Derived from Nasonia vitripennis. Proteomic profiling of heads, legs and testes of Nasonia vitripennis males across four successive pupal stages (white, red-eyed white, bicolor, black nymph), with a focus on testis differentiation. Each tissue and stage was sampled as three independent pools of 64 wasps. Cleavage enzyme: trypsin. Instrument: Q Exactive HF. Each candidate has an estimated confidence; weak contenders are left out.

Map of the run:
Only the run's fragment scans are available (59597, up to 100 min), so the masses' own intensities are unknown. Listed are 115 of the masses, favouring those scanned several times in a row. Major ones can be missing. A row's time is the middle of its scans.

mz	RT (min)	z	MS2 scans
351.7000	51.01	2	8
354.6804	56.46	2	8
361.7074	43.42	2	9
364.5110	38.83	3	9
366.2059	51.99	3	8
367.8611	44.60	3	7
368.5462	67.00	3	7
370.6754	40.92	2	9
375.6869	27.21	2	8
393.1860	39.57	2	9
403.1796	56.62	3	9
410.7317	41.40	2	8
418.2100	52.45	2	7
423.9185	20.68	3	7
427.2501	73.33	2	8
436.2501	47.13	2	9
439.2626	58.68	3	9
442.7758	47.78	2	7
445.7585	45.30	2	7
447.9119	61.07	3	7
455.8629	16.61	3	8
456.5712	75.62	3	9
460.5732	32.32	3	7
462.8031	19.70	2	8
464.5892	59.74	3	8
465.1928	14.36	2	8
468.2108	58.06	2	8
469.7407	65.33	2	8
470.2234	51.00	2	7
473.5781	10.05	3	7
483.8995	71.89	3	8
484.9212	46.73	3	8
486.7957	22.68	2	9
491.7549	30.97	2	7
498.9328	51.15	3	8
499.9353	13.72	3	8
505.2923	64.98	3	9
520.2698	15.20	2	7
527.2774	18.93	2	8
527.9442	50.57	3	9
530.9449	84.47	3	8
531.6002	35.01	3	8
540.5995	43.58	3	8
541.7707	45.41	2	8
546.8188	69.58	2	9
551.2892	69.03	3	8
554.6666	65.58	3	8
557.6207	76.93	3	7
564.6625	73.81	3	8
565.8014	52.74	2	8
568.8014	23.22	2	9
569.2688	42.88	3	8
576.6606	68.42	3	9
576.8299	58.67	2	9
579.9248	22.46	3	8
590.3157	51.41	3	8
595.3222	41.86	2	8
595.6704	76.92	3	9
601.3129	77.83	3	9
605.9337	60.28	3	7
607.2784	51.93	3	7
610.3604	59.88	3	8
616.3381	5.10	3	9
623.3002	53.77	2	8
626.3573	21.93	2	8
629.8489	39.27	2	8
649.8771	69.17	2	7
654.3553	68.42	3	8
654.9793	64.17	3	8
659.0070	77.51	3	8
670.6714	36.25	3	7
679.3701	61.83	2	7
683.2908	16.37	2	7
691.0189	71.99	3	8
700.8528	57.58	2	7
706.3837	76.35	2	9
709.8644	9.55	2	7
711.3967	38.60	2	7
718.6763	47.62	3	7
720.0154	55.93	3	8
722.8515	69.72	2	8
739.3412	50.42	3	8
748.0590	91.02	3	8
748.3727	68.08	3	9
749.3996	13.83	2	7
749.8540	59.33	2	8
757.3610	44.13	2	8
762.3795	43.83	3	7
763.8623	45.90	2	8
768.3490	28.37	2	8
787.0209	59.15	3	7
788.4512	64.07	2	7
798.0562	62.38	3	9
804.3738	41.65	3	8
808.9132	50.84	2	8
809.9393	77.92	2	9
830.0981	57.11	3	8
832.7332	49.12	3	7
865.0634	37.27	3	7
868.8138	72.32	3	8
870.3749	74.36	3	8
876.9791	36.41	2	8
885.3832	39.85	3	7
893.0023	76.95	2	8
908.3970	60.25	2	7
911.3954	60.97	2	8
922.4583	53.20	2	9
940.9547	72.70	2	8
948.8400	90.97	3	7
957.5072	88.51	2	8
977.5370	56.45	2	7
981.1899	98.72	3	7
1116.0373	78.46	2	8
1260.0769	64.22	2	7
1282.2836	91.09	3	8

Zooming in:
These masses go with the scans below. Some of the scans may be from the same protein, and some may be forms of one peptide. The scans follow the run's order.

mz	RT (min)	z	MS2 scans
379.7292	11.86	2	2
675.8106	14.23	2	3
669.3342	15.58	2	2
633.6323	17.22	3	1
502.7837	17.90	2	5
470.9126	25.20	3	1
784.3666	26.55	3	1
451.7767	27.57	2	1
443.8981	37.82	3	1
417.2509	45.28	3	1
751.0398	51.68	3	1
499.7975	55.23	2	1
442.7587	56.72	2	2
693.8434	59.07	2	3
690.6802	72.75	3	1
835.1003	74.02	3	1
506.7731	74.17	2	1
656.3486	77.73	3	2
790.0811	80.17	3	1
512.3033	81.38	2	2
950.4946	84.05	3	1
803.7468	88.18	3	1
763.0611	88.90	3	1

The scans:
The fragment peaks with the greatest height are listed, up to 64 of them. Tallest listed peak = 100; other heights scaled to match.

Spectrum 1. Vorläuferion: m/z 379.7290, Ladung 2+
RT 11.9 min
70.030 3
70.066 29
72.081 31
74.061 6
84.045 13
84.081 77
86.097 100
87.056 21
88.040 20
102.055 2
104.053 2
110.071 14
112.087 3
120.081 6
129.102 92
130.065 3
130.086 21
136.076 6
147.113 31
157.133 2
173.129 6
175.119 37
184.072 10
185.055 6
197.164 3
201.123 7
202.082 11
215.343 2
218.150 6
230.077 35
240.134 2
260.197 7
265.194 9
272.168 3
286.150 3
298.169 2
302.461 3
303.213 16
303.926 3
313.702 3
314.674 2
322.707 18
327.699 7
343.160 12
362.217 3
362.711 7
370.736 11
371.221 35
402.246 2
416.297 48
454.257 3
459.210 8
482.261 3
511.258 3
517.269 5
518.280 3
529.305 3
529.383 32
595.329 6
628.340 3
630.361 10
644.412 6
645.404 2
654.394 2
Top candidate: GDGLLKR
Certainty: 0.50
Other candidates: GGDLLKR (0.30); something else (0.20)
These differ by one swap of neighbours.
Protein: RanBP-type and C3HC4-type zinc finger-containing protein 1 (100116938, A0A7M7G2I8), if the peptide is right
Peak labels (first sequence):
70.030 3 = none
70.066 29 = none
72.081 31 = none
74.061 6 = none
84.045 13 = none
84.081 77 = immonium K-17
86.097 100 = immonium L/I
87.056 21 = none
88.040 20 = immonium D
102.055 2 = none
104.053 2 = none
110.071 14 = none
112.087 3 = immonium R-17
120.081 6 = none
129.102 92 = none
130.065 3 = none
130.086 21 = none
136.076 6 = none
147.113 31 = none
157.133 2 = none
173.129 6 = none
175.119 37 = y1
184.072 10 = none
185.055 6 = none
197.164 3 = none
201.123 7 = none
202.082 11 = a3
215.343 2 = none
218.150 6 = none
230.077 35 = b3
240.134 2 = none
260.197 7 = none
265.194 9 = y4^2
272.168 3 = none
286.150 3 = none
298.169 2 = none
302.461 3 = none
303.213 16 = y2
303.926 3 = none
313.702 3 = none
314.674 2 = none
322.707 18 = none
327.699 7 = none
343.160 12 = b4
362.217 3 = none
362.711 7 = none
370.736 11 = none
371.221 35 = none
402.246 2 = none
416.297 48 = y3
454.257 3 = none
459.210 8 = none
482.261 3 = none
511.258 3 = none
517.269 5 = none
518.280 3 = none
529.305 3 = none
529.383 32 = y4
595.329 6 = none
628.340 3 = none
630.361 10 = none
644.412 6 = none
645.404 2 = none
654.394 2 = none

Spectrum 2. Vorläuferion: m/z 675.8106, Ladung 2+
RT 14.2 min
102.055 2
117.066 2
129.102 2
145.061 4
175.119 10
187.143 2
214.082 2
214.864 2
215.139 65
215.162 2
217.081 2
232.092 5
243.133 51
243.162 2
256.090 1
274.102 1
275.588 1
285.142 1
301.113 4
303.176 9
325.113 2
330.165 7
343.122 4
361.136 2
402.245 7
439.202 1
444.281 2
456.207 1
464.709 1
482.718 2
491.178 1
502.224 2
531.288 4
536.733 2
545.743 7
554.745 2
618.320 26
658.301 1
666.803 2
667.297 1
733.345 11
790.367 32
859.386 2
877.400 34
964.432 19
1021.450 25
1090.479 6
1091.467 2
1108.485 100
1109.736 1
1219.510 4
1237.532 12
Top candidate: IESGSSGDSEVQR
Certainty: 0.99
Protein: 26S proteasome regulatory subunit 8 (100114873, A0A7M7G9G9)
Peak labels:
102.055 2 = immonium E
117.066 2 = internal SG-28
129.102 2 = none
145.061 4 = internal SG
175.119 10 = y1
187.143 2 = none
214.082 2 = internal SGS-18
214.864 2 = none
215.139 65 = a2
215.162 2 = none
217.081 2 = internal ES
232.092 5 = internal SGS
243.133 51 = b2
243.162 2 = none
256.090 1 = internal ESG-18
274.102 1 = internal ESG
275.588 1 = none
285.142 1 = none
301.113 4 = none
303.176 9 = y2
325.113 2 = none
330.165 7 = b3
343.122 4 = none
361.136 2 = internal ESGS
402.245 7 = y3
439.202 1 = y8^2
444.281 2 = none
456.207 1 = b5-18
464.709 1 = none
482.718 2 = y9^2
491.178 1 = none
502.224 2 = y10-18^2
531.288 4 = y4
536.733 2 = none
545.743 7 = y11-18^2
554.745 2 = y11^2
618.320 26 = y5
658.301 1 = none
666.803 2 = p-18^2
667.297 1 = p-17^2
733.345 11 = y6
790.367 32 = y7
859.386 2 = y8-18
877.400 34 = y8
964.432 19 = y9
1021.450 25 = y10
1090.479 6 = y11-18
1091.467 2 = y11-17
1108.485 100 = y11
1109.736 1 = none
1219.510 4 = y12-18
1237.532 12 = y12

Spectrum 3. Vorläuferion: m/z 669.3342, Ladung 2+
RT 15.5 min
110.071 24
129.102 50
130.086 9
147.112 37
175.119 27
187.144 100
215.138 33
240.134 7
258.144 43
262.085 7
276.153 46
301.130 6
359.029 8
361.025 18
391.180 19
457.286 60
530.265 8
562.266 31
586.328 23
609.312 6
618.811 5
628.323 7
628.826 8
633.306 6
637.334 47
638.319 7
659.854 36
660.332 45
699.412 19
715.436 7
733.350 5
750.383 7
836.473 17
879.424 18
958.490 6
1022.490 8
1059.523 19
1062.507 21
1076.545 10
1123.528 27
Top candidate: TLTNKM(+15.99)EIDEK
Certainty: 0.99
Protein: 26S proteasome regulatory subunit 8 (100114873, A0A7M7G9G9)
Peak labels:
110.071 24 = none
129.102 50 = y1-18
130.086 9 = y1-17
147.112 37 = y1
175.119 27 = none
187.144 100 = a2
215.138 33 = b2
240.134 7 = none
258.144 43 = y2-18
262.085 7 = none
276.153 46 = y2
301.130 6 = none
359.029 8 = none
361.025 18 = none
391.180 19 = y3
457.286 60 = none
530.265 8 = y9-64^2
562.266 31 = y9^2
586.328 23 = none
609.312 6 = none
618.811 5 = y10^2
628.323 7 = none
628.826 8 = none
633.306 6 = y5
637.334 47 = p-64^2
638.319 7 = none
659.854 36 = none
660.332 45 = p-18^2
699.412 19 = none
715.436 7 = none
733.350 5 = none
750.383 7 = none
836.473 17 = none
879.424 18 = none
958.490 6 = none
1022.490 8 = y8
1059.523 19 = y9-64
1062.507 21 = b9
1076.545 10 = none
1123.528 27 = y9

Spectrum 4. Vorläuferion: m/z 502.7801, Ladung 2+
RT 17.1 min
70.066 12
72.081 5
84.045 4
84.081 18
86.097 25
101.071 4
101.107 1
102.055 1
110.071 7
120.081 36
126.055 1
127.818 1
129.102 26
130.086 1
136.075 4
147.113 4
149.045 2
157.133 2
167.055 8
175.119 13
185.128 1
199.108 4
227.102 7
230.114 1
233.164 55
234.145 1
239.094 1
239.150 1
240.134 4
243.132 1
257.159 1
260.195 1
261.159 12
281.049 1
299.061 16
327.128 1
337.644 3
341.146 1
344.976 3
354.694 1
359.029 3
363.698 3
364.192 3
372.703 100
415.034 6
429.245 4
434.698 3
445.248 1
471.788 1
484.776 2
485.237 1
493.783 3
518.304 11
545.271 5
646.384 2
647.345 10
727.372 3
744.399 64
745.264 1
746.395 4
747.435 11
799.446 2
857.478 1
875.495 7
Top candidate: FLPENTKR
Certainty: 0.99
Protein: Serpin domain-containing protein (A0A7M6UNT5)
Peak labels:
70.066 12 = immonium P
72.081 5 = none
84.045 4 = immonium E-18
84.081 18 = immonium K-17
86.097 25 = immonium L/I
101.071 4 = none
101.107 1 = immonium K
102.055 1 = immonium E
110.071 7 = none
120.081 36 = immonium F
126.055 1 = none
127.818 1 = none
129.102 26 = none
130.086 1 = none
136.075 4 = none
147.113 4 = none
149.045 2 = none
157.133 2 = none
167.055 8 = none
175.119 13 = y1
185.128 1 = none
199.108 4 = internal PE-28
227.102 7 = internal PE
230.114 1 = none
233.164 55 = a2
234.145 1 = none
239.094 1 = none
239.150 1 = none
240.134 4 = none
243.132 1 = none
257.159 1 = none
260.195 1 = none
261.159 12 = b2
281.049 1 = none
299.061 16 = none
327.128 1 = none
337.644 3 = none
341.146 1 = internal PEN
344.976 3 = none
354.694 1 = none
359.029 3 = none
363.698 3 = y6-18^2
364.192 3 = y6-17^2
372.703 100 = y6^2
415.034 6 = none
429.245 4 = y7^2
434.698 3 = none
445.248 1 = none
471.788 1 = none
484.776 2 = none
485.237 1 = none
493.783 3 = none
518.304 11 = y4
545.271 5 = none
646.384 2 = none
647.345 10 = y5
727.372 3 = y6-17
744.399 64 = y6
745.264 1 = none
746.395 4 = none
747.435 11 = none
799.446 2 = none
857.478 1 = y7
875.495 7 = none

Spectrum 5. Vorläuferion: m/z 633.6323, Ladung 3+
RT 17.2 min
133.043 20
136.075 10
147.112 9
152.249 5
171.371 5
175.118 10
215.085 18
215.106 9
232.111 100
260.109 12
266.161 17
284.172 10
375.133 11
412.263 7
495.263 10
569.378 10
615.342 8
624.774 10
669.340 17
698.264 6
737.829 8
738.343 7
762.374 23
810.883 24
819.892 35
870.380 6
Top candidate: unknown

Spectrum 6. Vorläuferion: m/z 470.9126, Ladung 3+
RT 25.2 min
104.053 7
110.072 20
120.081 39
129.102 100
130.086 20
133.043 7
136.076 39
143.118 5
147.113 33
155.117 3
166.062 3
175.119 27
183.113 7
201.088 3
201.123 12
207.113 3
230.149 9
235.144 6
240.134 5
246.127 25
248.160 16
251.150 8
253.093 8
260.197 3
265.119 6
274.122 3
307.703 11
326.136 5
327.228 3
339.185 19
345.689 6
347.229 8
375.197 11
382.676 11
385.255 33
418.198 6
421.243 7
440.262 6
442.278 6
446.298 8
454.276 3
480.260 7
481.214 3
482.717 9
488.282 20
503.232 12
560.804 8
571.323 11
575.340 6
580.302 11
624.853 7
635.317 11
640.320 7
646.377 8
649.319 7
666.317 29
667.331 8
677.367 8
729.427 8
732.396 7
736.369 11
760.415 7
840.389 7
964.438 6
Top candidate: LHDHFNAEVVTK with an M+1 precursor
Certainty: 0.99
Protein: U5 small nuclear ribonucleoprotein 200 kDa helicase (100115700, A0A7M7G4R7)
Peak labels:
104.053 7 = none
110.072 20 = immonium H
120.081 39 = immonium F
129.102 100 = y1-18
130.086 20 = y1-17
133.043 7 = none
136.076 39 = none
143.118 5 = none
147.113 33 = y1
155.117 3 = none
166.062 3 = none
175.119 27 = none
183.113 7 = none
201.088 3 = none
201.123 12 = none
207.113 3 = none
230.149 9 = y2-18
235.144 6 = none
240.134 5 = none
246.127 25 = none
248.160 16 = y2
251.150 8 = b2
253.093 8 = none
260.197 3 = none
265.119 6 = none
274.122 3 = none
307.703 11 = none
326.136 5 = none
327.228 3 = none
339.185 19 = none
345.689 6 = none
347.229 8 = y3
375.197 11 = none
382.676 11 = b6^2
385.255 33 = none
418.198 6 = b7^2
421.243 7 = none
440.262 6 = none
442.278 6 = none
446.298 8 = y4
454.276 3 = none
480.260 7 = none
481.214 3 = none
482.717 9 = b8^2
488.282 20 = none
503.232 12 = b4
560.804 8 = none
571.323 11 = none
575.340 6 = y5
580.302 11 = none
624.853 7 = none
635.317 11 = none
640.320 7 = none
646.377 8 = y6
649.319 7 = none
666.317 29 = none
667.331 8 = none
677.367 8 = none
729.427 8 = none
732.396 7 = none
736.369 11 = none
760.415 7 = y7
840.389 7 = none
964.438 6 = b8

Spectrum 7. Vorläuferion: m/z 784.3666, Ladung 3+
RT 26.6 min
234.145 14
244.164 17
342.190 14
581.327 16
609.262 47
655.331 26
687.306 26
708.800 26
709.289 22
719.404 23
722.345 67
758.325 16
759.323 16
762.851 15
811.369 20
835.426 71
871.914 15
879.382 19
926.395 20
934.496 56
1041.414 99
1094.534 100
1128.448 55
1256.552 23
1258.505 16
Top candidate: ANRPQEDDDSKC(+57.02)VLLC(+57.02)QSSK with an M+1 precursor
Certainty: 0.99
Protein: U5 small nuclear ribonucleoprotein 200 kDa helicase (100115700, A0A7M7G4R7)
Peak labels:
234.145 14 = y2
244.164 17 = none
342.190 14 = b3
581.327 16 = none
609.262 47 = y5
655.331 26 = y11^2
687.306 26 = none
708.800 26 = b12^2
709.289 22 = none
719.404 23 = none
722.345 67 = y6
758.325 16 = b13^2
759.323 16 = none
762.851 15 = none
811.369 20 = b7
835.426 71 = y7
871.914 15 = none
879.382 19 = none
926.395 20 = b8
934.496 56 = y8
1041.414 99 = b9
1094.534 100 = y9
1128.448 55 = b10
1256.552 23 = b11
1258.505 16 = none

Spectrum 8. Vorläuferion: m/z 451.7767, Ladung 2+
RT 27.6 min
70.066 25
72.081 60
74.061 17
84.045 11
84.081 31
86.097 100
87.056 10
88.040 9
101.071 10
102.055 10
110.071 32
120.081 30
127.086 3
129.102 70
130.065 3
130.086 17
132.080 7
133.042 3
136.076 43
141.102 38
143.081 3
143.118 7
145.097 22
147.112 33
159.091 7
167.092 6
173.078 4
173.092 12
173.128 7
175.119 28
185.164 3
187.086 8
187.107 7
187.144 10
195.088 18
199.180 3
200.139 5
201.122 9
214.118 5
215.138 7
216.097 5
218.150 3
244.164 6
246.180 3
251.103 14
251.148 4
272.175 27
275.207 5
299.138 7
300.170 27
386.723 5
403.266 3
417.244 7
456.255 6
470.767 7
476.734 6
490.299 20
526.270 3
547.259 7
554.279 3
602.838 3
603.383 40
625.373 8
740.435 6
Top candidate: LWLSGAKK
Certainty: 0.99
Protein: Serpin domain-containing protein (A0A7M6UNT5)
Peak labels:
70.066 25 = none
72.081 60 = none
74.061 17 = none
84.045 11 = none
84.081 31 = immonium K-17
86.097 100 = immonium L/I
87.056 10 = none
88.040 9 = none
101.071 10 = none
102.055 10 = none
110.071 32 = none
120.081 30 = none
127.086 3 = none
129.102 70 = y1-18
130.065 3 = none
130.086 17 = y1-17
132.080 7 = none
133.042 3 = none
136.076 43 = none
141.102 38 = none
143.081 3 = none
143.118 7 = none
145.097 22 = none
147.112 33 = y1
159.091 7 = immonium W
167.092 6 = none
173.078 4 = none
173.092 12 = none
173.128 7 = none
175.119 28 = none
185.164 3 = none
187.086 8 = none
187.107 7 = none
187.144 10 = none
195.088 18 = none
199.180 3 = none
200.139 5 = none
201.122 9 = none
214.118 5 = none
215.138 7 = none
216.097 5 = internal SGA
218.150 3 = none
244.164 6 = none
246.180 3 = none
251.103 14 = none
251.148 4 = none
272.175 27 = a2
275.207 5 = y2
299.138 7 = none
300.170 27 = b2
386.723 5 = y7-17^2
403.266 3 = y4
417.244 7 = none
456.255 6 = none
470.767 7 = none
476.734 6 = none
490.299 20 = y5
526.270 3 = none
547.259 7 = none
554.279 3 = none
602.838 3 = none
603.383 40 = y6
625.373 8 = none
740.435 6 = none

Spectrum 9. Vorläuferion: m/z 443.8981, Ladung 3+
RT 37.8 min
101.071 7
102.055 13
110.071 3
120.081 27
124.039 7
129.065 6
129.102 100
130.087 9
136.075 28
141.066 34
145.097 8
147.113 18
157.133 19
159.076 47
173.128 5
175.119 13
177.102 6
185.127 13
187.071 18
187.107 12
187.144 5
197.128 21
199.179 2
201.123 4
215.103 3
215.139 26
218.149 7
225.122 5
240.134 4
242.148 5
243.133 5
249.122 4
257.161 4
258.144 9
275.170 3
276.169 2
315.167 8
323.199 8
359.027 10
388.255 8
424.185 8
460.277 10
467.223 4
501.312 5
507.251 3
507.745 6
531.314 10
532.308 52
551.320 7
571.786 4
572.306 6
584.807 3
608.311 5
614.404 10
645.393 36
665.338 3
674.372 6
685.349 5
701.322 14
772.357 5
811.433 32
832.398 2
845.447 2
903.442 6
Top candidate: GEGFKPYYIQK
Certainty: 0.99
Protein: 26S proteasome regulatory subunit 8 (100114873, A0A7M7G9G9)
Peak labels:
101.071 7 = immonium Q
102.055 13 = immonium E
110.071 3 = none
120.081 27 = immonium F
124.039 7 = none
129.065 6 = none
129.102 100 = y1-18
130.087 9 = y1-17
136.075 28 = immonium Y
141.066 34 = none
145.097 8 = none
147.113 18 = y1
157.133 19 = none
159.076 47 = a2
173.128 5 = none
175.119 13 = none
177.102 6 = none
185.127 13 = none
187.071 18 = b2
187.107 12 = none
187.144 5 = none
197.128 21 = none
199.179 2 = none
201.123 4 = none
215.103 3 = none
215.139 26 = none
218.149 7 = none
225.122 5 = none
240.134 4 = none
242.148 5 = none
243.133 5 = none
249.122 4 = none
257.161 4 = y2-18
258.144 9 = y2-17
275.170 3 = y2
276.169 2 = none
315.167 8 = none
323.199 8 = none
359.027 10 = none
388.255 8 = y3
424.185 8 = internal PYY
460.277 10 = none
467.223 4 = none
501.312 5 = none
507.251 3 = none
507.745 6 = none
531.314 10 = none
532.308 52 = none
551.320 7 = y4
571.786 4 = none
572.306 6 = y9^2
584.807 3 = none
608.311 5 = none
614.404 10 = none
645.393 36 = none
665.338 3 = none
674.372 6 = none
685.349 5 = none
701.322 14 = none
772.357 5 = none
811.433 32 = y6
832.398 2 = none
845.447 2 = none
903.442 6 = none

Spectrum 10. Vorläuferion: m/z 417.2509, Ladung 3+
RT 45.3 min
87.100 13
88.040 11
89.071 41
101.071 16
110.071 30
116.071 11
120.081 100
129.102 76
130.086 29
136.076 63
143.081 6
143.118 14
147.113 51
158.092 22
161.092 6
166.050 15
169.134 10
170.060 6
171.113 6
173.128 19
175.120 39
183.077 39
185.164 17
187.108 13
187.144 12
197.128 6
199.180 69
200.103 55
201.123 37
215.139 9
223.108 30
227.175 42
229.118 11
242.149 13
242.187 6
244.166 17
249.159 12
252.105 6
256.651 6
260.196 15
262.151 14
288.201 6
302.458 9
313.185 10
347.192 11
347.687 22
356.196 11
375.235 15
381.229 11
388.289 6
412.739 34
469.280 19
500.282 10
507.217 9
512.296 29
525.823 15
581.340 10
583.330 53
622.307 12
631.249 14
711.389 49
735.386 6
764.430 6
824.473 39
Top candidate: AQLLLQAHLSR
Certainty: 0.99
Protein: U5 small nuclear ribonucleoprotein 200 kDa helicase (100115700, A0A7M7G4R7)
Peak labels:
87.100 13 = none
88.040 11 = none
89.071 41 = none
101.071 16 = immonium Q
110.071 30 = immonium H
116.071 11 = none
120.081 100 = none
129.102 76 = none
130.086 29 = none
136.076 63 = none
143.081 6 = none
143.118 14 = none
147.113 51 = none
158.092 22 = y1-17
161.092 6 = none
166.050 15 = none
169.134 10 = none
170.060 6 = none
171.113 6 = none
173.128 19 = none
175.120 39 = y1
183.077 39 = b2-17
185.164 17 = none
187.108 13 = none
187.144 12 = none
197.128 6 = none
199.180 69 = none
200.103 55 = b2
201.123 37 = none
215.139 9 = none
223.108 30 = none
227.175 42 = none
229.118 11 = none
242.149 13 = none
242.187 6 = none
244.166 17 = none
249.159 12 = none
252.105 6 = none
256.651 6 = y4^2
260.196 15 = none
262.151 14 = y2
288.201 6 = none
302.458 9 = none
313.185 10 = b3
347.192 11 = y6-18^2
347.687 22 = y6-17^2
356.196 11 = y6^2
375.235 15 = y3
381.229 11 = none
388.289 6 = none
412.739 34 = y7^2
469.280 19 = y8^2
500.282 10 = none
507.217 9 = none
512.296 29 = y4
525.823 15 = y9^2
581.340 10 = y10-17^2
583.330 53 = y5
622.307 12 = none
631.249 14 = none
711.389 49 = y6
735.386 6 = none
764.430 6 = none
824.473 39 = y7

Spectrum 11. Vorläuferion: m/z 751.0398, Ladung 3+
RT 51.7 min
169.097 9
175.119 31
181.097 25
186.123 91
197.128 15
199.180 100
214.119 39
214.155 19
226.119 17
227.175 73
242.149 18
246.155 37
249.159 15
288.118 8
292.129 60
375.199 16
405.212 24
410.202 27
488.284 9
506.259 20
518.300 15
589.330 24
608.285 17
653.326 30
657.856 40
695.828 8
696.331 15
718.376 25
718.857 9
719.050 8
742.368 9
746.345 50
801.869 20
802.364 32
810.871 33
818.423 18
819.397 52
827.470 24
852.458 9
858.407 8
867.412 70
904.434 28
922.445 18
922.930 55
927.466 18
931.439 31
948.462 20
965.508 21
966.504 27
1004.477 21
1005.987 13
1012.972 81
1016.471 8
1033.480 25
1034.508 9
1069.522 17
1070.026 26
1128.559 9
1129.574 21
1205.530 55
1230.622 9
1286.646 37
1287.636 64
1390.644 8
Top candidate: ILYQLETGKGDEGEETIEAR
Certainty: 0.99
Protein: U5 small nuclear ribonucleoprotein 200 kDa helicase (100115700, A0A7M7G4R7)
Peak labels:
169.097 9 = none
175.119 31 = y1
181.097 25 = none
186.123 91 = internal GK
197.128 15 = none
199.180 100 = a2
214.119 39 = none
214.155 19 = internal QL-28
226.119 17 = none
227.175 73 = b2
242.149 18 = internal QL
246.155 37 = y2
249.159 15 = none
288.118 8 = internal ETG
292.129 60 = internal YQ
375.199 16 = y3
405.212 24 = internal LYQ
410.202 27 = none
488.284 9 = y4
506.259 20 = none
518.300 15 = b4
589.330 24 = y5
608.285 17 = none
653.326 30 = none
657.856 40 = none
695.828 8 = y13^2
696.331 15 = none
718.376 25 = y6
718.857 9 = none
719.050 8 = none
742.368 9 = none
746.345 50 = y14^2
801.869 20 = y15-18^2
802.364 32 = y15-17^2
810.871 33 = y15^2
818.423 18 = none
819.397 52 = none
827.470 24 = none
852.458 9 = none
858.407 8 = y16-18^2
867.412 70 = y16^2
904.434 28 = y8
922.445 18 = y17-18^2
922.930 55 = y17-17^2
927.466 18 = none
931.439 31 = y17^2
948.462 20 = none
965.508 21 = none
966.504 27 = none
1004.477 21 = none
1005.987 13 = none
1012.972 81 = y18^2
1016.471 8 = none
1033.480 25 = y9
1034.508 9 = none
1069.522 17 = y19^2
1070.026 26 = y19^2 M+1
1128.559 9 = none
1129.574 21 = none
1205.530 55 = y11
1230.622 9 = none
1286.646 37 = none
1287.636 64 = none
1390.644 8 = y13

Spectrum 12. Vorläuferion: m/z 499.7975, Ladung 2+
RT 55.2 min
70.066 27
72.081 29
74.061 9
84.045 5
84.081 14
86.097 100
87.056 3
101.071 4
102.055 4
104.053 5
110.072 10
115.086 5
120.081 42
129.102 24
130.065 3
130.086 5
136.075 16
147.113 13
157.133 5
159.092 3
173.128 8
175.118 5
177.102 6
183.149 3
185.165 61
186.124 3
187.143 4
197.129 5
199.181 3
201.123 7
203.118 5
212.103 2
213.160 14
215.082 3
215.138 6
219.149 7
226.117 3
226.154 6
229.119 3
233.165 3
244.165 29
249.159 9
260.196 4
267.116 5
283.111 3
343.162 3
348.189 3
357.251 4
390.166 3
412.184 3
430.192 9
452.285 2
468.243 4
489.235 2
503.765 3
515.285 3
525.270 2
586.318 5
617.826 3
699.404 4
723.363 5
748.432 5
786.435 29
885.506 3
Top candidate: LVSINDLPK
Certainty: 0.99
Protein: U5 small nuclear ribonucleoprotein 200 kDa helicase (100115700, A0A7M7G4R7)
Peak labels:
70.066 27 = immonium P
72.081 29 = immonium V
74.061 9 = none
84.045 5 = none
84.081 14 = immonium K-17
86.097 100 = immonium L/I
87.056 3 = immonium N
101.071 4 = none
102.055 4 = none
104.053 5 = none
110.072 10 = none
115.086 5 = none
120.081 42 = none
129.102 24 = y1-18
130.065 3 = none
130.086 5 = y1-17
136.075 16 = none
147.113 13 = y1
157.133 5 = none
159.092 3 = none
173.128 8 = internal SI-28
175.118 5 = none
177.102 6 = none
183.149 3 = none
185.165 61 = a2
186.124 3 = none
187.143 4 = none
197.129 5 = none
199.181 3 = none
201.123 7 = internal SI
203.118 5 = none
212.103 2 = none
213.160 14 = b2
215.082 3 = none
215.138 6 = none
219.149 7 = none
226.117 3 = none
226.154 6 = y2-18
229.119 3 = internal DL
233.165 3 = none
244.165 29 = y2
249.159 9 = none
260.196 4 = none
267.116 5 = none
283.111 3 = none
343.162 3 = internal IND
348.189 3 = none
357.251 4 = y3
390.166 3 = none
412.184 3 = none
430.192 9 = internal SIND
452.285 2 = none
468.243 4 = none
489.235 2 = none
503.765 3 = none
515.285 3 = none
525.270 2 = none
586.318 5 = y5
617.826 3 = none
699.404 4 = y6
723.363 5 = none
748.432 5 = none
786.435 29 = y7
885.506 3 = y8

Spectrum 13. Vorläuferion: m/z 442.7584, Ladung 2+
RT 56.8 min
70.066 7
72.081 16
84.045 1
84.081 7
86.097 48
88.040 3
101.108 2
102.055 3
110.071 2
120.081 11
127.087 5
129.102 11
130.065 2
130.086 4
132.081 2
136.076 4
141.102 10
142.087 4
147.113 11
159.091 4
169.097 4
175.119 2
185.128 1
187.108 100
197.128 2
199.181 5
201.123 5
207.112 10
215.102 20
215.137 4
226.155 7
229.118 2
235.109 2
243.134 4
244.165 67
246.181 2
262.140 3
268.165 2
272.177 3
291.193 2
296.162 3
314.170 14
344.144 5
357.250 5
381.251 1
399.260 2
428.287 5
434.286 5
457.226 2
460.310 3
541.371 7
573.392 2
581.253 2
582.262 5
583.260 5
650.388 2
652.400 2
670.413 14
Top candidate: DVELAIPK
Certainty: 0.99
Protein: Serpin domain-containing protein (A0A7M6UNT5)
Peak labels:
70.066 7 = immonium P
72.081 16 = immonium V
84.045 1 = immonium E-18
84.081 7 = immonium K-17
86.097 48 = immonium L/I
88.040 3 = a1
101.108 2 = immonium K
102.055 3 = immonium E
110.071 2 = none
120.081 11 = none
127.087 5 = none
129.102 11 = y1-18
130.065 2 = none
130.086 4 = y1-17
132.081 2 = none
136.076 4 = none
141.102 10 = none
142.087 4 = none
147.113 11 = y1
159.091 4 = none
169.097 4 = none
175.119 2 = none
185.128 1 = internal LA
187.108 100 = a2
197.128 2 = none
199.181 5 = none
201.123 5 = internal VE-28
207.112 10 = none
215.102 20 = b2
215.137 4 = internal EL-28
226.155 7 = y2-18
229.118 2 = internal VE
235.109 2 = none
243.134 4 = internal EL
244.165 67 = y2
246.181 2 = none
262.140 3 = none
268.165 2 = none
272.177 3 = none
291.193 2 = none
296.162 3 = internal ELA-18
314.170 14 = internal ELA
344.144 5 = b3
357.250 5 = y3
381.251 1 = none
399.260 2 = none
428.287 5 = y4
434.286 5 = none
457.226 2 = b4
460.310 3 = none
541.371 7 = y5
573.392 2 = none
581.253 2 = none
582.262 5 = none
583.260 5 = none
650.388 2 = none
652.400 2 = y6-18
670.413 14 = y6

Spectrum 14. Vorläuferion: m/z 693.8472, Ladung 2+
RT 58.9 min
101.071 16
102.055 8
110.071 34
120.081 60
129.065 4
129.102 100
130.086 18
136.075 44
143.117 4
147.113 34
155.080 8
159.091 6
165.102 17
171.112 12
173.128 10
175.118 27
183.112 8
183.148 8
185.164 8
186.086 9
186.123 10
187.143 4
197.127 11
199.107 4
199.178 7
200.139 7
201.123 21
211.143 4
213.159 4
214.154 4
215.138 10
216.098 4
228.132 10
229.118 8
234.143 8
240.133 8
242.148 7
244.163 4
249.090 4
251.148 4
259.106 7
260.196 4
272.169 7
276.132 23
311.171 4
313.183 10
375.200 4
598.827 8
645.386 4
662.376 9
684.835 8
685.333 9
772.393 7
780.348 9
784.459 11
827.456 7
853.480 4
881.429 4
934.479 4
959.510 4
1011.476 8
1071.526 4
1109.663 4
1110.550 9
Top candidate: FQVMNEVVYEK with an M+1 precursor
Certainty: 0.55
Other candidates: something else (0.45)
Protein: U5 small nuclear ribonucleoprotein 200 kDa helicase (100115700, A0A7M7G4R7), if the peptide is right
Peak labels:
101.071 16 = immonium Q
102.055 8 = immonium E
110.071 34 = none
120.081 60 = immonium F
129.065 4 = none
129.102 100 = y1-18
130.086 18 = y1-17
136.075 44 = immonium Y
143.117 4 = none
147.113 34 = y1
155.080 8 = none
159.091 6 = none
165.102 17 = none
171.112 12 = none
173.128 10 = none
175.118 27 = none
183.112 8 = none
183.148 8 = none
185.164 8 = none
186.086 9 = none
186.123 10 = none
187.143 4 = none
197.127 11 = none
199.107 4 = none
199.178 7 = none
200.139 7 = none
201.123 21 = none
211.143 4 = none
213.159 4 = none
214.154 4 = none
215.138 10 = none
216.098 4 = none
228.132 10 = none
229.118 8 = none
234.143 8 = none
240.133 8 = none
242.148 7 = none
244.163 4 = none
249.090 4 = none
251.148 4 = none
259.106 7 = b2-17
260.196 4 = none
272.169 7 = none
276.132 23 = b2
311.171 4 = none
313.183 10 = none
375.200 4 = b3
598.827 8 = none
645.386 4 = none
662.376 9 = none
684.835 8 = p-17^2
685.333 9 = p-17^2 M+1
772.393 7 = none
780.348 9 = none
784.459 11 = none
827.456 7 = none
853.480 4 = none
881.429 4 = none
934.479 4 = none
959.510 4 = none
1011.476 8 = y8
1071.526 4 = none
1109.663 4 = none
1110.550 9 = y9

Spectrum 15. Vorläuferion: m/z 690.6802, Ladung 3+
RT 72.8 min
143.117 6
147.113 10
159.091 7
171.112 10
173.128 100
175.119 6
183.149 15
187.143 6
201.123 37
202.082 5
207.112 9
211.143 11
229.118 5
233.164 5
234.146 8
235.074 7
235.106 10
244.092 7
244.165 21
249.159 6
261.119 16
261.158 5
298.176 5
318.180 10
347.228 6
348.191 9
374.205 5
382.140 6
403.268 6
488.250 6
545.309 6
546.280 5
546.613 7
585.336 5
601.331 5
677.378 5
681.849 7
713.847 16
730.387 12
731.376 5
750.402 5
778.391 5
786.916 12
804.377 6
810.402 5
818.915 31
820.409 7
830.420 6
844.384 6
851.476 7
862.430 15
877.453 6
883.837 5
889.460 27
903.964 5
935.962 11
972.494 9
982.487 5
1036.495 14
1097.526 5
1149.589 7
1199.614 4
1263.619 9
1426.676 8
Top candidate: KLREC(+57.02)MLDFFGQELQR
Certainty: 0.90
Protein: Serpin domain-containing protein (A0A7M6UNT5)
Peak labels:
143.117 6 = none
147.113 10 = none
159.091 7 = none
171.112 10 = none
173.128 100 = none
175.119 6 = y1
183.149 15 = none
187.143 6 = none
201.123 37 = none
202.082 5 = none
207.112 9 = none
211.143 11 = none
229.118 5 = none
233.164 5 = none
234.146 8 = none
235.074 7 = none
235.106 10 = none
244.092 7 = none
244.165 21 = none
249.159 6 = none
261.119 16 = none
261.158 5 = none
298.176 5 = none
318.180 10 = none
347.228 6 = none
348.191 9 = none
374.205 5 = none
382.140 6 = none
403.268 6 = none
488.250 6 = none
545.309 6 = y4
546.280 5 = none
546.613 7 = none
585.336 5 = none
601.331 5 = none
677.378 5 = none
681.849 7 = none
713.847 16 = none
730.387 12 = y6
731.376 5 = none
750.402 5 = none
778.391 5 = none
786.916 12 = none
804.377 6 = none
810.402 5 = none
818.915 31 = none
820.409 7 = none
830.420 6 = none
844.384 6 = none
851.476 7 = none
862.430 15 = none
877.453 6 = y7
883.837 5 = none
889.460 27 = none
903.964 5 = none
935.962 11 = none
972.494 9 = none
982.487 5 = none
1036.495 14 = none
1097.526 5 = none
1149.589 7 = none
1199.614 4 = none
1263.619 9 = none
1426.676 8 = none
Another precursor seems to contribute: SIFSPIYNIM(+15.99)PDKSDLSK, 3+, precursor 691.02. Ions: y1 147.113, b2 201.123, y2 234.146, y3 347.228, b3 348.191, y6 677.378, y8 889.460, y9 1036.495, y10 1149.589, y11 1263.619

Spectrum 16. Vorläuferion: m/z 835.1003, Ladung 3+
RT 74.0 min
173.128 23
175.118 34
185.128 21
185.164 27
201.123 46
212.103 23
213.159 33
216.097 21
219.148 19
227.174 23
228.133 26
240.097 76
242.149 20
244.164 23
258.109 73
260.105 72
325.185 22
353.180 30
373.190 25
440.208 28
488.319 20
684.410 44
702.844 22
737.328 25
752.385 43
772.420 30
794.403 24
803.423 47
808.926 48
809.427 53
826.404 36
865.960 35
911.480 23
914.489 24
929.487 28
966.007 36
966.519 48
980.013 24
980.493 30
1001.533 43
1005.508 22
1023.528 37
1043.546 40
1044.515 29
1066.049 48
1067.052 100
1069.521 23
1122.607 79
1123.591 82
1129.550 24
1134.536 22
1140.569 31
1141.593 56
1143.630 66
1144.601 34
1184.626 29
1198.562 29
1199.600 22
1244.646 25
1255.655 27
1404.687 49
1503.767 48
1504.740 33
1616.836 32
Top candidate: EQISSTQIIVC(+57.02)TPEKWDVITR
Certainty: 0.99
Protein: U5 small nuclear ribonucleoprotein 200 kDa helicase (100115700, A0A7M7G4R7)
Peak labels:
173.128 23 = none
175.118 34 = y1
185.128 21 = none
185.164 27 = none
201.123 46 = none
212.103 23 = none
213.159 33 = none
216.097 21 = none
219.148 19 = none
227.174 23 = none
228.133 26 = none
240.097 76 = b2-18
242.149 20 = none
244.164 23 = none
258.109 73 = b2
260.105 72 = none
325.185 22 = none
353.180 30 = b3-18
373.190 25 = internal IVC(+57.02)
440.208 28 = b4-18
488.319 20 = y4
684.410 44 = none
702.844 22 = y11^2
737.328 25 = none
752.385 43 = y12^2
772.420 30 = none
794.403 24 = none
803.423 47 = none
808.926 48 = y13^2
809.427 53 = y13^2 M+1
826.404 36 = none
865.960 35 = none
911.480 23 = none
914.489 24 = none
929.487 28 = y15^2
966.007 36 = none
966.519 48 = none
980.013 24 = y16^2
980.493 30 = none
1001.533 43 = none
1005.508 22 = none
1023.528 37 = y17^2
1043.546 40 = none
1044.515 29 = none
1066.049 48 = none
1067.052 100 = y18^2
1069.521 23 = none
1122.607 79 = none
1123.591 82 = y19^2
1129.550 24 = none
1134.536 22 = none
1140.569 31 = none
1141.593 56 = none
1143.630 66 = y9
1144.601 34 = none
1184.626 29 = none
1198.562 29 = none
1199.600 22 = none
1244.646 25 = y10
1255.655 27 = none
1404.687 49 = y11
1503.767 48 = y12
1504.740 33 = none
1616.836 32 = y13

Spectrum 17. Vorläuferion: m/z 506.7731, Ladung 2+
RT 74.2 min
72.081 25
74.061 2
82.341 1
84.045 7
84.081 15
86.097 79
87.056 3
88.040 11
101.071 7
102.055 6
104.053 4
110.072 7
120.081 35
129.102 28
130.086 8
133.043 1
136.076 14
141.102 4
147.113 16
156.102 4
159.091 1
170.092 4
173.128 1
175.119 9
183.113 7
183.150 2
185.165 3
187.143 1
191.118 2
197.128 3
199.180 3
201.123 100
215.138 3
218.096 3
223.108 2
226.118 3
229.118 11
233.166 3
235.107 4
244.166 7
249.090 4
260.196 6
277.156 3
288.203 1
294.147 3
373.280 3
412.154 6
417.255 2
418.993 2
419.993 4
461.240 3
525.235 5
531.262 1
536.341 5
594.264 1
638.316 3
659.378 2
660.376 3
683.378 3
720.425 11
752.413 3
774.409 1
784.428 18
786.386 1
Top candidate: DITM(+15.99)YLIK
Certainty: 0.99
Protein: Actin-related protein 2 (100114960, A0A7M7IVT2)
Peak labels:
72.081 25 = none
74.061 2 = immonium T
82.341 1 = none
84.045 7 = none
84.081 15 = immonium K-17
86.097 79 = immonium L/I
87.056 3 = none
88.040 11 = a1
101.071 7 = none
102.055 6 = none
104.053 4 = immonium M
110.072 7 = none
120.081 35 = none
129.102 28 = y1-18
130.086 8 = y1-17
133.043 1 = none
136.076 14 = immonium Y
141.102 4 = none
147.113 16 = y1
156.102 4 = none
159.091 1 = none
170.092 4 = none
173.128 1 = none
175.119 9 = none
183.113 7 = none
183.150 2 = none
185.165 3 = none
187.143 1 = internal IT-28
191.118 2 = none
197.128 3 = internal IT-18
199.180 3 = none
201.123 100 = a2
215.138 3 = internal IT
218.096 3 = none
223.108 2 = none
226.118 3 = none
229.118 11 = b2
233.166 3 = none
235.107 4 = none
244.166 7 = none
249.090 4 = internal TM(+15.99)
260.196 6 = y2
277.156 3 = internal YL
288.203 1 = none
294.147 3 = none
373.280 3 = y3
412.154 6 = internal TM(+15.99)Y
417.255 2 = none
418.993 2 = none
419.993 4 = none
461.240 3 = none
525.235 5 = internal ITM(+15.99)Y
531.262 1 = none
536.341 5 = y4
594.264 1 = none
638.316 3 = none
659.378 2 = none
660.376 3 = none
683.378 3 = y5
720.425 11 = y6-64
752.413 3 = none
774.409 1 = none
784.428 18 = y6
786.386 1 = none

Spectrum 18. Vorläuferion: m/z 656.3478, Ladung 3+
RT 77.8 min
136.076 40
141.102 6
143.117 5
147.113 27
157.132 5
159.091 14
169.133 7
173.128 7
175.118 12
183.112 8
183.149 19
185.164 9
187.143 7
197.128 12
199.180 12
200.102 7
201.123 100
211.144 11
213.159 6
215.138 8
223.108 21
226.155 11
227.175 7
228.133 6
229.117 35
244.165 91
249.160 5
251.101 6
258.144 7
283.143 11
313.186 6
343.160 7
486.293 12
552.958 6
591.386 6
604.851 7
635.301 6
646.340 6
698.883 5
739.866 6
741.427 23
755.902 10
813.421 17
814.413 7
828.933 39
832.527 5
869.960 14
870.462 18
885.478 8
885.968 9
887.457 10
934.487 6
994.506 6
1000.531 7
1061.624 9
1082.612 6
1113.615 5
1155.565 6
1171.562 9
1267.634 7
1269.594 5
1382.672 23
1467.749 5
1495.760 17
Top candidate: DILDNGMPARDVELAIPK
Certainty: 0.90
Protein: Serpin domain-containing protein (A0A7M6UNT5)
Peak labels:
136.076 40 = none
141.102 6 = none
143.117 5 = none
147.113 27 = y1
157.132 5 = none
159.091 14 = none
169.133 7 = none
173.128 7 = none
175.118 12 = none
183.112 8 = none
183.149 19 = none
185.164 9 = none
187.143 7 = none
197.128 12 = none
199.180 12 = none
200.102 7 = none
201.123 100 = a2
211.144 11 = none
213.159 6 = none
215.138 8 = none
223.108 21 = none
226.155 11 = y2-18
227.175 7 = none
228.133 6 = none
229.117 35 = b2
244.165 91 = y2
249.160 5 = none
251.101 6 = none
258.144 7 = none
283.143 11 = none
313.186 6 = none
343.160 7 = internal LDN
486.293 12 = none
552.958 6 = none
591.386 6 = none
604.851 7 = y11^2
635.301 6 = none
646.340 6 = none
698.883 5 = y13^2
739.866 6 = none
741.427 23 = none
755.902 10 = y14^2
813.421 17 = y15^2
814.413 7 = none
828.933 39 = none
832.527 5 = none
869.960 14 = y16^2
870.462 18 = y16^2 M+1
885.478 8 = none
885.968 9 = none
887.457 10 = none
934.487 6 = none
994.506 6 = none
1000.531 7 = none
1061.624 9 = none
1082.612 6 = none
1113.615 5 = none
1155.565 6 = none
1171.562 9 = none
1267.634 7 = none
1269.594 5 = none
1382.672 23 = none
1467.749 5 = none
1495.760 17 = none

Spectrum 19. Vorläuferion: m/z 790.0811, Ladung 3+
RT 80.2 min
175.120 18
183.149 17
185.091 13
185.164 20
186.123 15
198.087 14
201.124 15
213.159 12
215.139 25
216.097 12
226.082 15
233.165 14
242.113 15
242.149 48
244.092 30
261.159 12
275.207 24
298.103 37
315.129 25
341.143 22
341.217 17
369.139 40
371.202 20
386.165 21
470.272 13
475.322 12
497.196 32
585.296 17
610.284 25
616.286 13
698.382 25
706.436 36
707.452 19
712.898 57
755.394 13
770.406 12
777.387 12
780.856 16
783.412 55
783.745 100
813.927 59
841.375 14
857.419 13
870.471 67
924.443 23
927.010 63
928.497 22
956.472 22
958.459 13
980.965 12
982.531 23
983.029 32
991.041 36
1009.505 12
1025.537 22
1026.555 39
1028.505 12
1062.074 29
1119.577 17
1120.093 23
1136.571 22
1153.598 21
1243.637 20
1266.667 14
Top candidate: QDAAQLLSDARFDFALESLKK with an M+2 precursor
Certainty: 0.99
Protein: Serpin domain-containing protein (A0A7M6UNT5)
Peak labels:
175.120 18 = none
183.149 17 = none
185.091 13 = none
185.164 20 = none
186.123 15 = none
198.087 14 = none
201.124 15 = internal LS
213.159 12 = none
215.139 25 = none
216.097 12 = a2
226.082 15 = b2-18
233.165 14 = none
242.113 15 = none
242.149 48 = internal QL
244.092 30 = b2
261.159 12 = none
275.207 24 = y2
298.103 37 = b3-17
315.129 25 = b3
341.143 22 = none
341.217 17 = none
369.139 40 = b4-17
371.202 20 = none
386.165 21 = b4
470.272 13 = none
475.322 12 = y4
497.196 32 = b5-17
585.296 17 = b11^2
610.284 25 = b6-17
616.286 13 = none
698.382 25 = none
706.436 36 = none
707.452 19 = none
712.898 57 = y12^2
755.394 13 = none
770.406 12 = y13^2
777.387 12 = none
780.856 16 = none
783.412 55 = p-18^3
783.745 100 = p-17^3
813.927 59 = y14^2
841.375 14 = none
857.419 13 = none
870.471 67 = y15^2
924.443 23 = b9-18
927.010 63 = y16^2
928.497 22 = none
956.472 22 = none
958.459 13 = none
980.965 12 = b18-18^2
982.531 23 = y17-17^2
983.029 32 = y17-17^2 M+1
991.041 36 = y17^2
1009.505 12 = none
1025.537 22 = none
1026.555 39 = y18^2
1028.505 12 = none
1062.074 29 = y19^2
1119.577 17 = y20^2
1120.093 23 = none
1136.571 22 = none
1153.598 21 = none
1243.637 20 = none
1266.667 14 = none

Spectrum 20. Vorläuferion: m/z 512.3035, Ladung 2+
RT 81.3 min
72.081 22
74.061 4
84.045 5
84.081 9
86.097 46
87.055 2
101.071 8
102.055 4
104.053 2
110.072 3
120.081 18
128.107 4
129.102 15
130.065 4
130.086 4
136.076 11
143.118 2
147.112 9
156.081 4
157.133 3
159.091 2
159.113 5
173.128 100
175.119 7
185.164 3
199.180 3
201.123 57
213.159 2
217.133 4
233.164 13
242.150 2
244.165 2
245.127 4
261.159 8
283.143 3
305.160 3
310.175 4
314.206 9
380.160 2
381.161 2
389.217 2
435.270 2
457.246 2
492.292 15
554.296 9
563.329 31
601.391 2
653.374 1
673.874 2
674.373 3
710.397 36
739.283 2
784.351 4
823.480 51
Top candidate: TVLFAGIFR
Certainty: 0.99
Protein: Serpin domain-containing protein (A0A7M6UNT5)
Peak labels:
72.081 22 = immonium V
74.061 4 = a1
84.045 5 = none
84.081 9 = none
86.097 46 = immonium L/I
87.055 2 = none
101.071 8 = none
102.055 4 = none
104.053 2 = none
110.072 3 = none
120.081 18 = immonium F
128.107 4 = none
129.102 15 = none
130.065 4 = none
130.086 4 = none
136.076 11 = none
143.118 2 = none
147.112 9 = none
156.081 4 = none
157.133 3 = none
159.091 2 = none
159.113 5 = none
173.128 100 = a2
175.119 7 = y1
185.164 3 = internal VL-28
199.180 3 = none
201.123 57 = b2
213.159 2 = internal VL
217.133 4 = none
233.164 13 = internal LF-28
242.150 2 = internal AGI
244.165 2 = none
245.127 4 = none
261.159 8 = internal LF
283.143 3 = none
305.160 3 = y2-17
310.175 4 = none
314.206 9 = b3
380.160 2 = none
381.161 2 = none
389.217 2 = internal LFAG
435.270 2 = y3
457.246 2 = none
492.292 15 = y4
554.296 9 = none
563.329 31 = y5
601.391 2 = none
653.374 1 = none
673.874 2 = none
674.373 3 = none
710.397 36 = y6
739.283 2 = none
784.351 4 = none
823.480 51 = y7

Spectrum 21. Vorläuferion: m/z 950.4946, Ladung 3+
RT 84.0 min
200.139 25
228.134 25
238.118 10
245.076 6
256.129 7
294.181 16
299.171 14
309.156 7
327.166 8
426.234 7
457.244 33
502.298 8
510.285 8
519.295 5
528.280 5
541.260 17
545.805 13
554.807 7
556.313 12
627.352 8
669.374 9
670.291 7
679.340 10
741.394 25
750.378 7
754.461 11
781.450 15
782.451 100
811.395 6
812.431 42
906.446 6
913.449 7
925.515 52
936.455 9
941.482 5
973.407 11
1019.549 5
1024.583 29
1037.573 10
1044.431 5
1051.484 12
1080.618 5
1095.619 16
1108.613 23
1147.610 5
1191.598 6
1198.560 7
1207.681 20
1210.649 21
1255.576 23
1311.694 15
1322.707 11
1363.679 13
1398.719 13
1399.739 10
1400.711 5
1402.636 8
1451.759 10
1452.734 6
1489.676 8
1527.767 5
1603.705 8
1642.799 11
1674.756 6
Top candidate: GNIRDLLPASAVDESTDAVLANAVYFK
Certainty: 0.99
Protein: Serpin domain-containing protein (A0A7M6UNT5)
Peak labels:
200.139 25 = internal NI-28
228.134 25 = internal NI
238.118 10 = internal PAS-18
245.076 6 = internal DE
256.129 7 = internal PAS
294.181 16 = y2
299.171 14 = internal LAN
309.156 7 = none
327.166 8 = internal PASA
426.234 7 = internal PASAV
457.244 33 = y3
502.298 8 = none
510.285 8 = b10-18^2
519.295 5 = b10^2
528.280 5 = none
541.260 17 = internal PASAVD
545.805 13 = b11-18^2
554.807 7 = b11^2
556.313 12 = y4
627.352 8 = y5
669.374 9 = b6
670.291 7 = none
679.340 10 = none
741.394 25 = y6
750.378 7 = none
754.461 11 = a7
781.450 15 = none
782.451 100 = b7
811.395 6 = none
812.431 42 = y7
906.446 6 = none
913.449 7 = b18^2
925.515 52 = y8
936.455 9 = none
941.482 5 = none
973.407 11 = none
1019.549 5 = none
1024.583 29 = y9
1037.573 10 = b10
1044.431 5 = none
1051.484 12 = none
1080.618 5 = a11
1095.619 16 = y10
1108.613 23 = b11
1147.610 5 = y22^2
1191.598 6 = none
1198.560 7 = none
1207.681 20 = b12
1210.649 21 = y11
1255.576 23 = none
1311.694 15 = y12
1322.707 11 = b13
1363.679 13 = none
1398.719 13 = y13
1399.739 10 = none
1400.711 5 = none
1402.636 8 = none
1451.759 10 = b14
1452.734 6 = none
1489.676 8 = none
1527.767 5 = y14
1603.705 8 = none
1642.799 11 = y15
1674.756 6 = none

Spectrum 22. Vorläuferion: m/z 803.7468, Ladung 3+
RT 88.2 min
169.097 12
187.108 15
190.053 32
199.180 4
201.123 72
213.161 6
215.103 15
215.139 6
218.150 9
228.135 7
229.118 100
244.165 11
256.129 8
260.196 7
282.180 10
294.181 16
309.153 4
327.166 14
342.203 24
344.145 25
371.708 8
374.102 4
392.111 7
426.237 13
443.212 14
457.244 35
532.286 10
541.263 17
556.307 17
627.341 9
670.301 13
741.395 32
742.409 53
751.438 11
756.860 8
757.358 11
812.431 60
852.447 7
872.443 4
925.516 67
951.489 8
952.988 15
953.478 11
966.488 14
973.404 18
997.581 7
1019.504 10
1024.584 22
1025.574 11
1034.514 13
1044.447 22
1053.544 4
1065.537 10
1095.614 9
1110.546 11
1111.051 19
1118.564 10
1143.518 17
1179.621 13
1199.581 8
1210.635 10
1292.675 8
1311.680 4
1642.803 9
Relative to scan 21, this peptide measures about 440.24 Da lighter. Shared peaks include scan 21's y6, y7, y8, y9, y10, y11, y12 and y15. Moved by the same mass: scan 21's b7 to 342.203 (b3 here).
Top candidate: DLLPASAVDESTDAVLANAVYFK
Certainty: 0.99
Protein: Serpin domain-containing protein (A0A7M6UNT5)
Peak labels:
169.097 12 = internal PA
187.108 15 = internal VD-28
190.053 32 = none
199.180 4 = none
201.123 72 = a2
213.161 6 = internal VL
215.103 15 = internal VD
215.139 6 = none
218.150 9 = none
228.135 7 = none
229.118 100 = b2
244.165 11 = none
256.129 8 = internal PAS
260.196 7 = none
282.180 10 = internal LPA
294.181 16 = y2
309.153 4 = none
327.166 14 = internal PASA
342.203 24 = b3
344.145 25 = internal VDE
371.708 8 = none
374.102 4 = none
392.111 7 = none
426.237 13 = internal PASAV
443.212 14 = none
457.244 35 = y3
532.286 10 = none
541.263 17 = internal PASAVD
556.307 17 = y4
627.341 9 = y5
670.301 13 = none
741.395 32 = y6
742.409 53 = none
751.438 11 = none
756.860 8 = none
757.358 11 = none
812.431 60 = y7
852.447 7 = none
872.443 4 = none
925.516 67 = y8
951.489 8 = none
952.988 15 = none
953.478 11 = none
966.488 14 = none
973.404 18 = none
997.581 7 = none
1019.504 10 = none
1024.584 22 = y9
1025.574 11 = none
1034.514 13 = y20^2
1044.447 22 = none
1053.544 4 = none
1065.537 10 = none
1095.614 9 = y10
1110.546 11 = none
1111.051 19 = none
1118.564 10 = none
1143.518 17 = none
1179.621 13 = none
1199.581 8 = b12
1210.635 10 = y11
1292.675 8 = none
1311.680 4 = y12
1642.803 9 = y15

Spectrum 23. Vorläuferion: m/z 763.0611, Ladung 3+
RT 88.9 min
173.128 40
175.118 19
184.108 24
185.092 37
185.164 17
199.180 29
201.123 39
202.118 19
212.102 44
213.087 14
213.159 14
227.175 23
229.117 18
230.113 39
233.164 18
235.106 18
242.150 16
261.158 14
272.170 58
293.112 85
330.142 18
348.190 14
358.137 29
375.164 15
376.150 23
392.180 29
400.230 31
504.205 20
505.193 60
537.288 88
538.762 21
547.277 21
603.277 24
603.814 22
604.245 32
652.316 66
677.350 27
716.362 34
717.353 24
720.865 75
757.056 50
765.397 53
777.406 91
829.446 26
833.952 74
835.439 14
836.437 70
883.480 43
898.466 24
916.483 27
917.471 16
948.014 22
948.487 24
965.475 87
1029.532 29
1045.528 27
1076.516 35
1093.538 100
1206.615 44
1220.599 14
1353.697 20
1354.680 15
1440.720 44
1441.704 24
Top candidate: QTYEVLLSFIQEAIDHQPR
Certainty: 0.99
Protein: U5 small nuclear ribonucleoprotein 200 kDa helicase (100115700, A0A7M7G4R7)
Peak labels:
173.128 40 = internal LS-28
175.118 19 = y1
184.108 24 = none
185.092 37 = none
185.164 17 = internal VL-28
199.180 29 = internal LL-28
201.123 39 = internal LS
202.118 19 = a2
212.102 44 = b2-18
213.087 14 = b2-17
213.159 14 = internal VL
227.175 23 = internal LL
229.117 18 = internal EV
230.113 39 = b2
233.164 18 = internal FI-28
235.106 18 = internal SF
242.150 16 = internal IQ
261.158 14 = internal FI
272.170 58 = y2
293.112 85 = internal YE
330.142 18 = none
348.190 14 = internal LSF
358.137 29 = none
375.164 15 = b3-18
376.150 23 = b3-17
392.180 29 = internal YEV
400.230 31 = y3
504.205 20 = b4-18
505.193 60 = b4-17
537.288 88 = y4
538.762 21 = y9-17^2
547.277 21 = y9^2
603.277 24 = b5-18
603.814 22 = y10^2
604.245 32 = none
652.316 66 = y5
677.350 27 = y11^2
716.362 34 = b6-18
717.353 24 = b6-17
720.865 75 = y12^2
757.056 50 = p-18^3
765.397 53 = y6
777.406 91 = y13^2
829.446 26 = b7-18
833.952 74 = y14^2
835.439 14 = none
836.437 70 = y7
883.480 43 = y15^2
898.466 24 = none
916.483 27 = b8-18
917.471 16 = b8-17
948.014 22 = y16^2
948.487 24 = none
965.475 87 = y8
1029.532 29 = y17^2
1045.528 27 = none
1076.516 35 = y9-17
1093.538 100 = y9
1206.615 44 = y10
1220.599 14 = none
1353.697 20 = y11
1354.680 15 = none
1440.720 44 = y12
1441.704 24 = none

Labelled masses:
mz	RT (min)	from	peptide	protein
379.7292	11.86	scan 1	GDGLLKR (uncertain)	RanBP-type and C3HC4-type zinc finger-containing protein 1 (A0A7M7G2I8), if the peptide is right
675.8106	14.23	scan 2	IESGSSGDSEVQR	26S proteasome regulatory subunit 8 (A0A7M7G9G9)
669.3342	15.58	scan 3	TLTNKM(+15.99)EIDEK	26S proteasome regulatory subunit 8 (A0A7M7G9G9)
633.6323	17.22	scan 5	unknown	-
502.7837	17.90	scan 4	FLPENTKR	Serpin domain-containing protein (A0A7M6UNT5)
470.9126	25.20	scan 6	LHDHFNAEVVTK with an M+1 precursor	U5 small nuclear ribonucleoprotein 200 kDa helicase (A0A7M7G4R7)
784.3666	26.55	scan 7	ANRPQEDDDSKC(+57.02)VLLC(+57.02)QSSK with an M+1 precursor	U5 small nuclear ribonucleoprotein 200 kDa helicase (A0A7M7G4R7)
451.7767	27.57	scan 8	LWLSGAKK	Serpin domain-containing protein (A0A7M6UNT5)
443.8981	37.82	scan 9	GEGFKPYYIQK	26S proteasome regulatory subunit 8 (A0A7M7G9G9)
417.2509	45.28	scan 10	AQLLLQAHLSR	U5 small nuclear ribonucleoprotein 200 kDa helicase (A0A7M7G4R7)
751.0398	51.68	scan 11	ILYQLETGKGDEGEETIEAR	U5 small nuclear ribonucleoprotein 200 kDa helicase (A0A7M7G4R7)
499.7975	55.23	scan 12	LVSINDLPK	U5 small nuclear ribonucleoprotein 200 kDa helicase (A0A7M7G4R7)
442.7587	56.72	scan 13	DVELAIPK	Serpin domain-containing protein (A0A7M6UNT5)
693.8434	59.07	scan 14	FQVMNEVVYEK with an M+1 precursor (uncertain)	U5 small nuclear ribonucleoprotein 200 kDa helicase (A0A7M7G4R7), if the peptide is right
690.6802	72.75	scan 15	KLREC(+57.02)MLDFFGQELQR	Serpin domain-containing protein (A0A7M6UNT5)
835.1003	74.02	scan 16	EQISSTQIIVC(+57.02)TPEKWDVITR	U5 small nuclear ribonucleoprotein 200 kDa helicase (A0A7M7G4R7)
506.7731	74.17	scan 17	DITM(+15.99)YLIK	Actin-related protein 2 (A0A7M7IVT2)
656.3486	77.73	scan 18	DILDNGMPARDVELAIPK	Serpin domain-containing protein (A0A7M6UNT5)
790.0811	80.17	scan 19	QDAAQLLSDARFDFALESLKK with an M+2 precursor	Serpin domain-containing protein (A0A7M6UNT5)
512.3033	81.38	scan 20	TVLFAGIFR	Serpin domain-containing protein (A0A7M6UNT5)
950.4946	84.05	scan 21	GNIRDLLPASAVDESTDAVLANAVYFK	Serpin domain-containing protein (A0A7M6UNT5)
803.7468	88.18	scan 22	DLLPASAVDESTDAVLANAVYFK	Serpin domain-containing protein (A0A7M6UNT5)
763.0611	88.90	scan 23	QTYEVLLSFIQEAIDHQPR	U5 small nuclear ribonucleoprotein 200 kDa helicase (A0A7M7G4R7)

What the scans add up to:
- Scans 2, 3 and 9: 3 peptides of 26S proteasome regulatory subunit 8 (100114873, A0A7M7G9G9). These scans cover residues 2-12, 16-26 and 258-270 of its 405 residues.
- Scans 4, 8, 13, 15, 18, 19, 20, 21 and 22: 9 peptides of Serpin domain-containing protein (A0A7M6UNT5). These scans cover residues 38-58, 139-161, 185-211, 218-225, 316-333 and 429-437 of its 442 residues.
- Scans 6, 7, 10, 11, 12, 16 and 23: 7 peptides of U5 small nuclear ribonucleoprotein 200 kDa helicase (100115700, A0A7M7G4R7). These scans cover residues 111-129, 354-373, 451-459, 568-588, 1680-1699, 1721-1732 and 1880-1890 of its 2129 residues. Scan 14 may belong here too.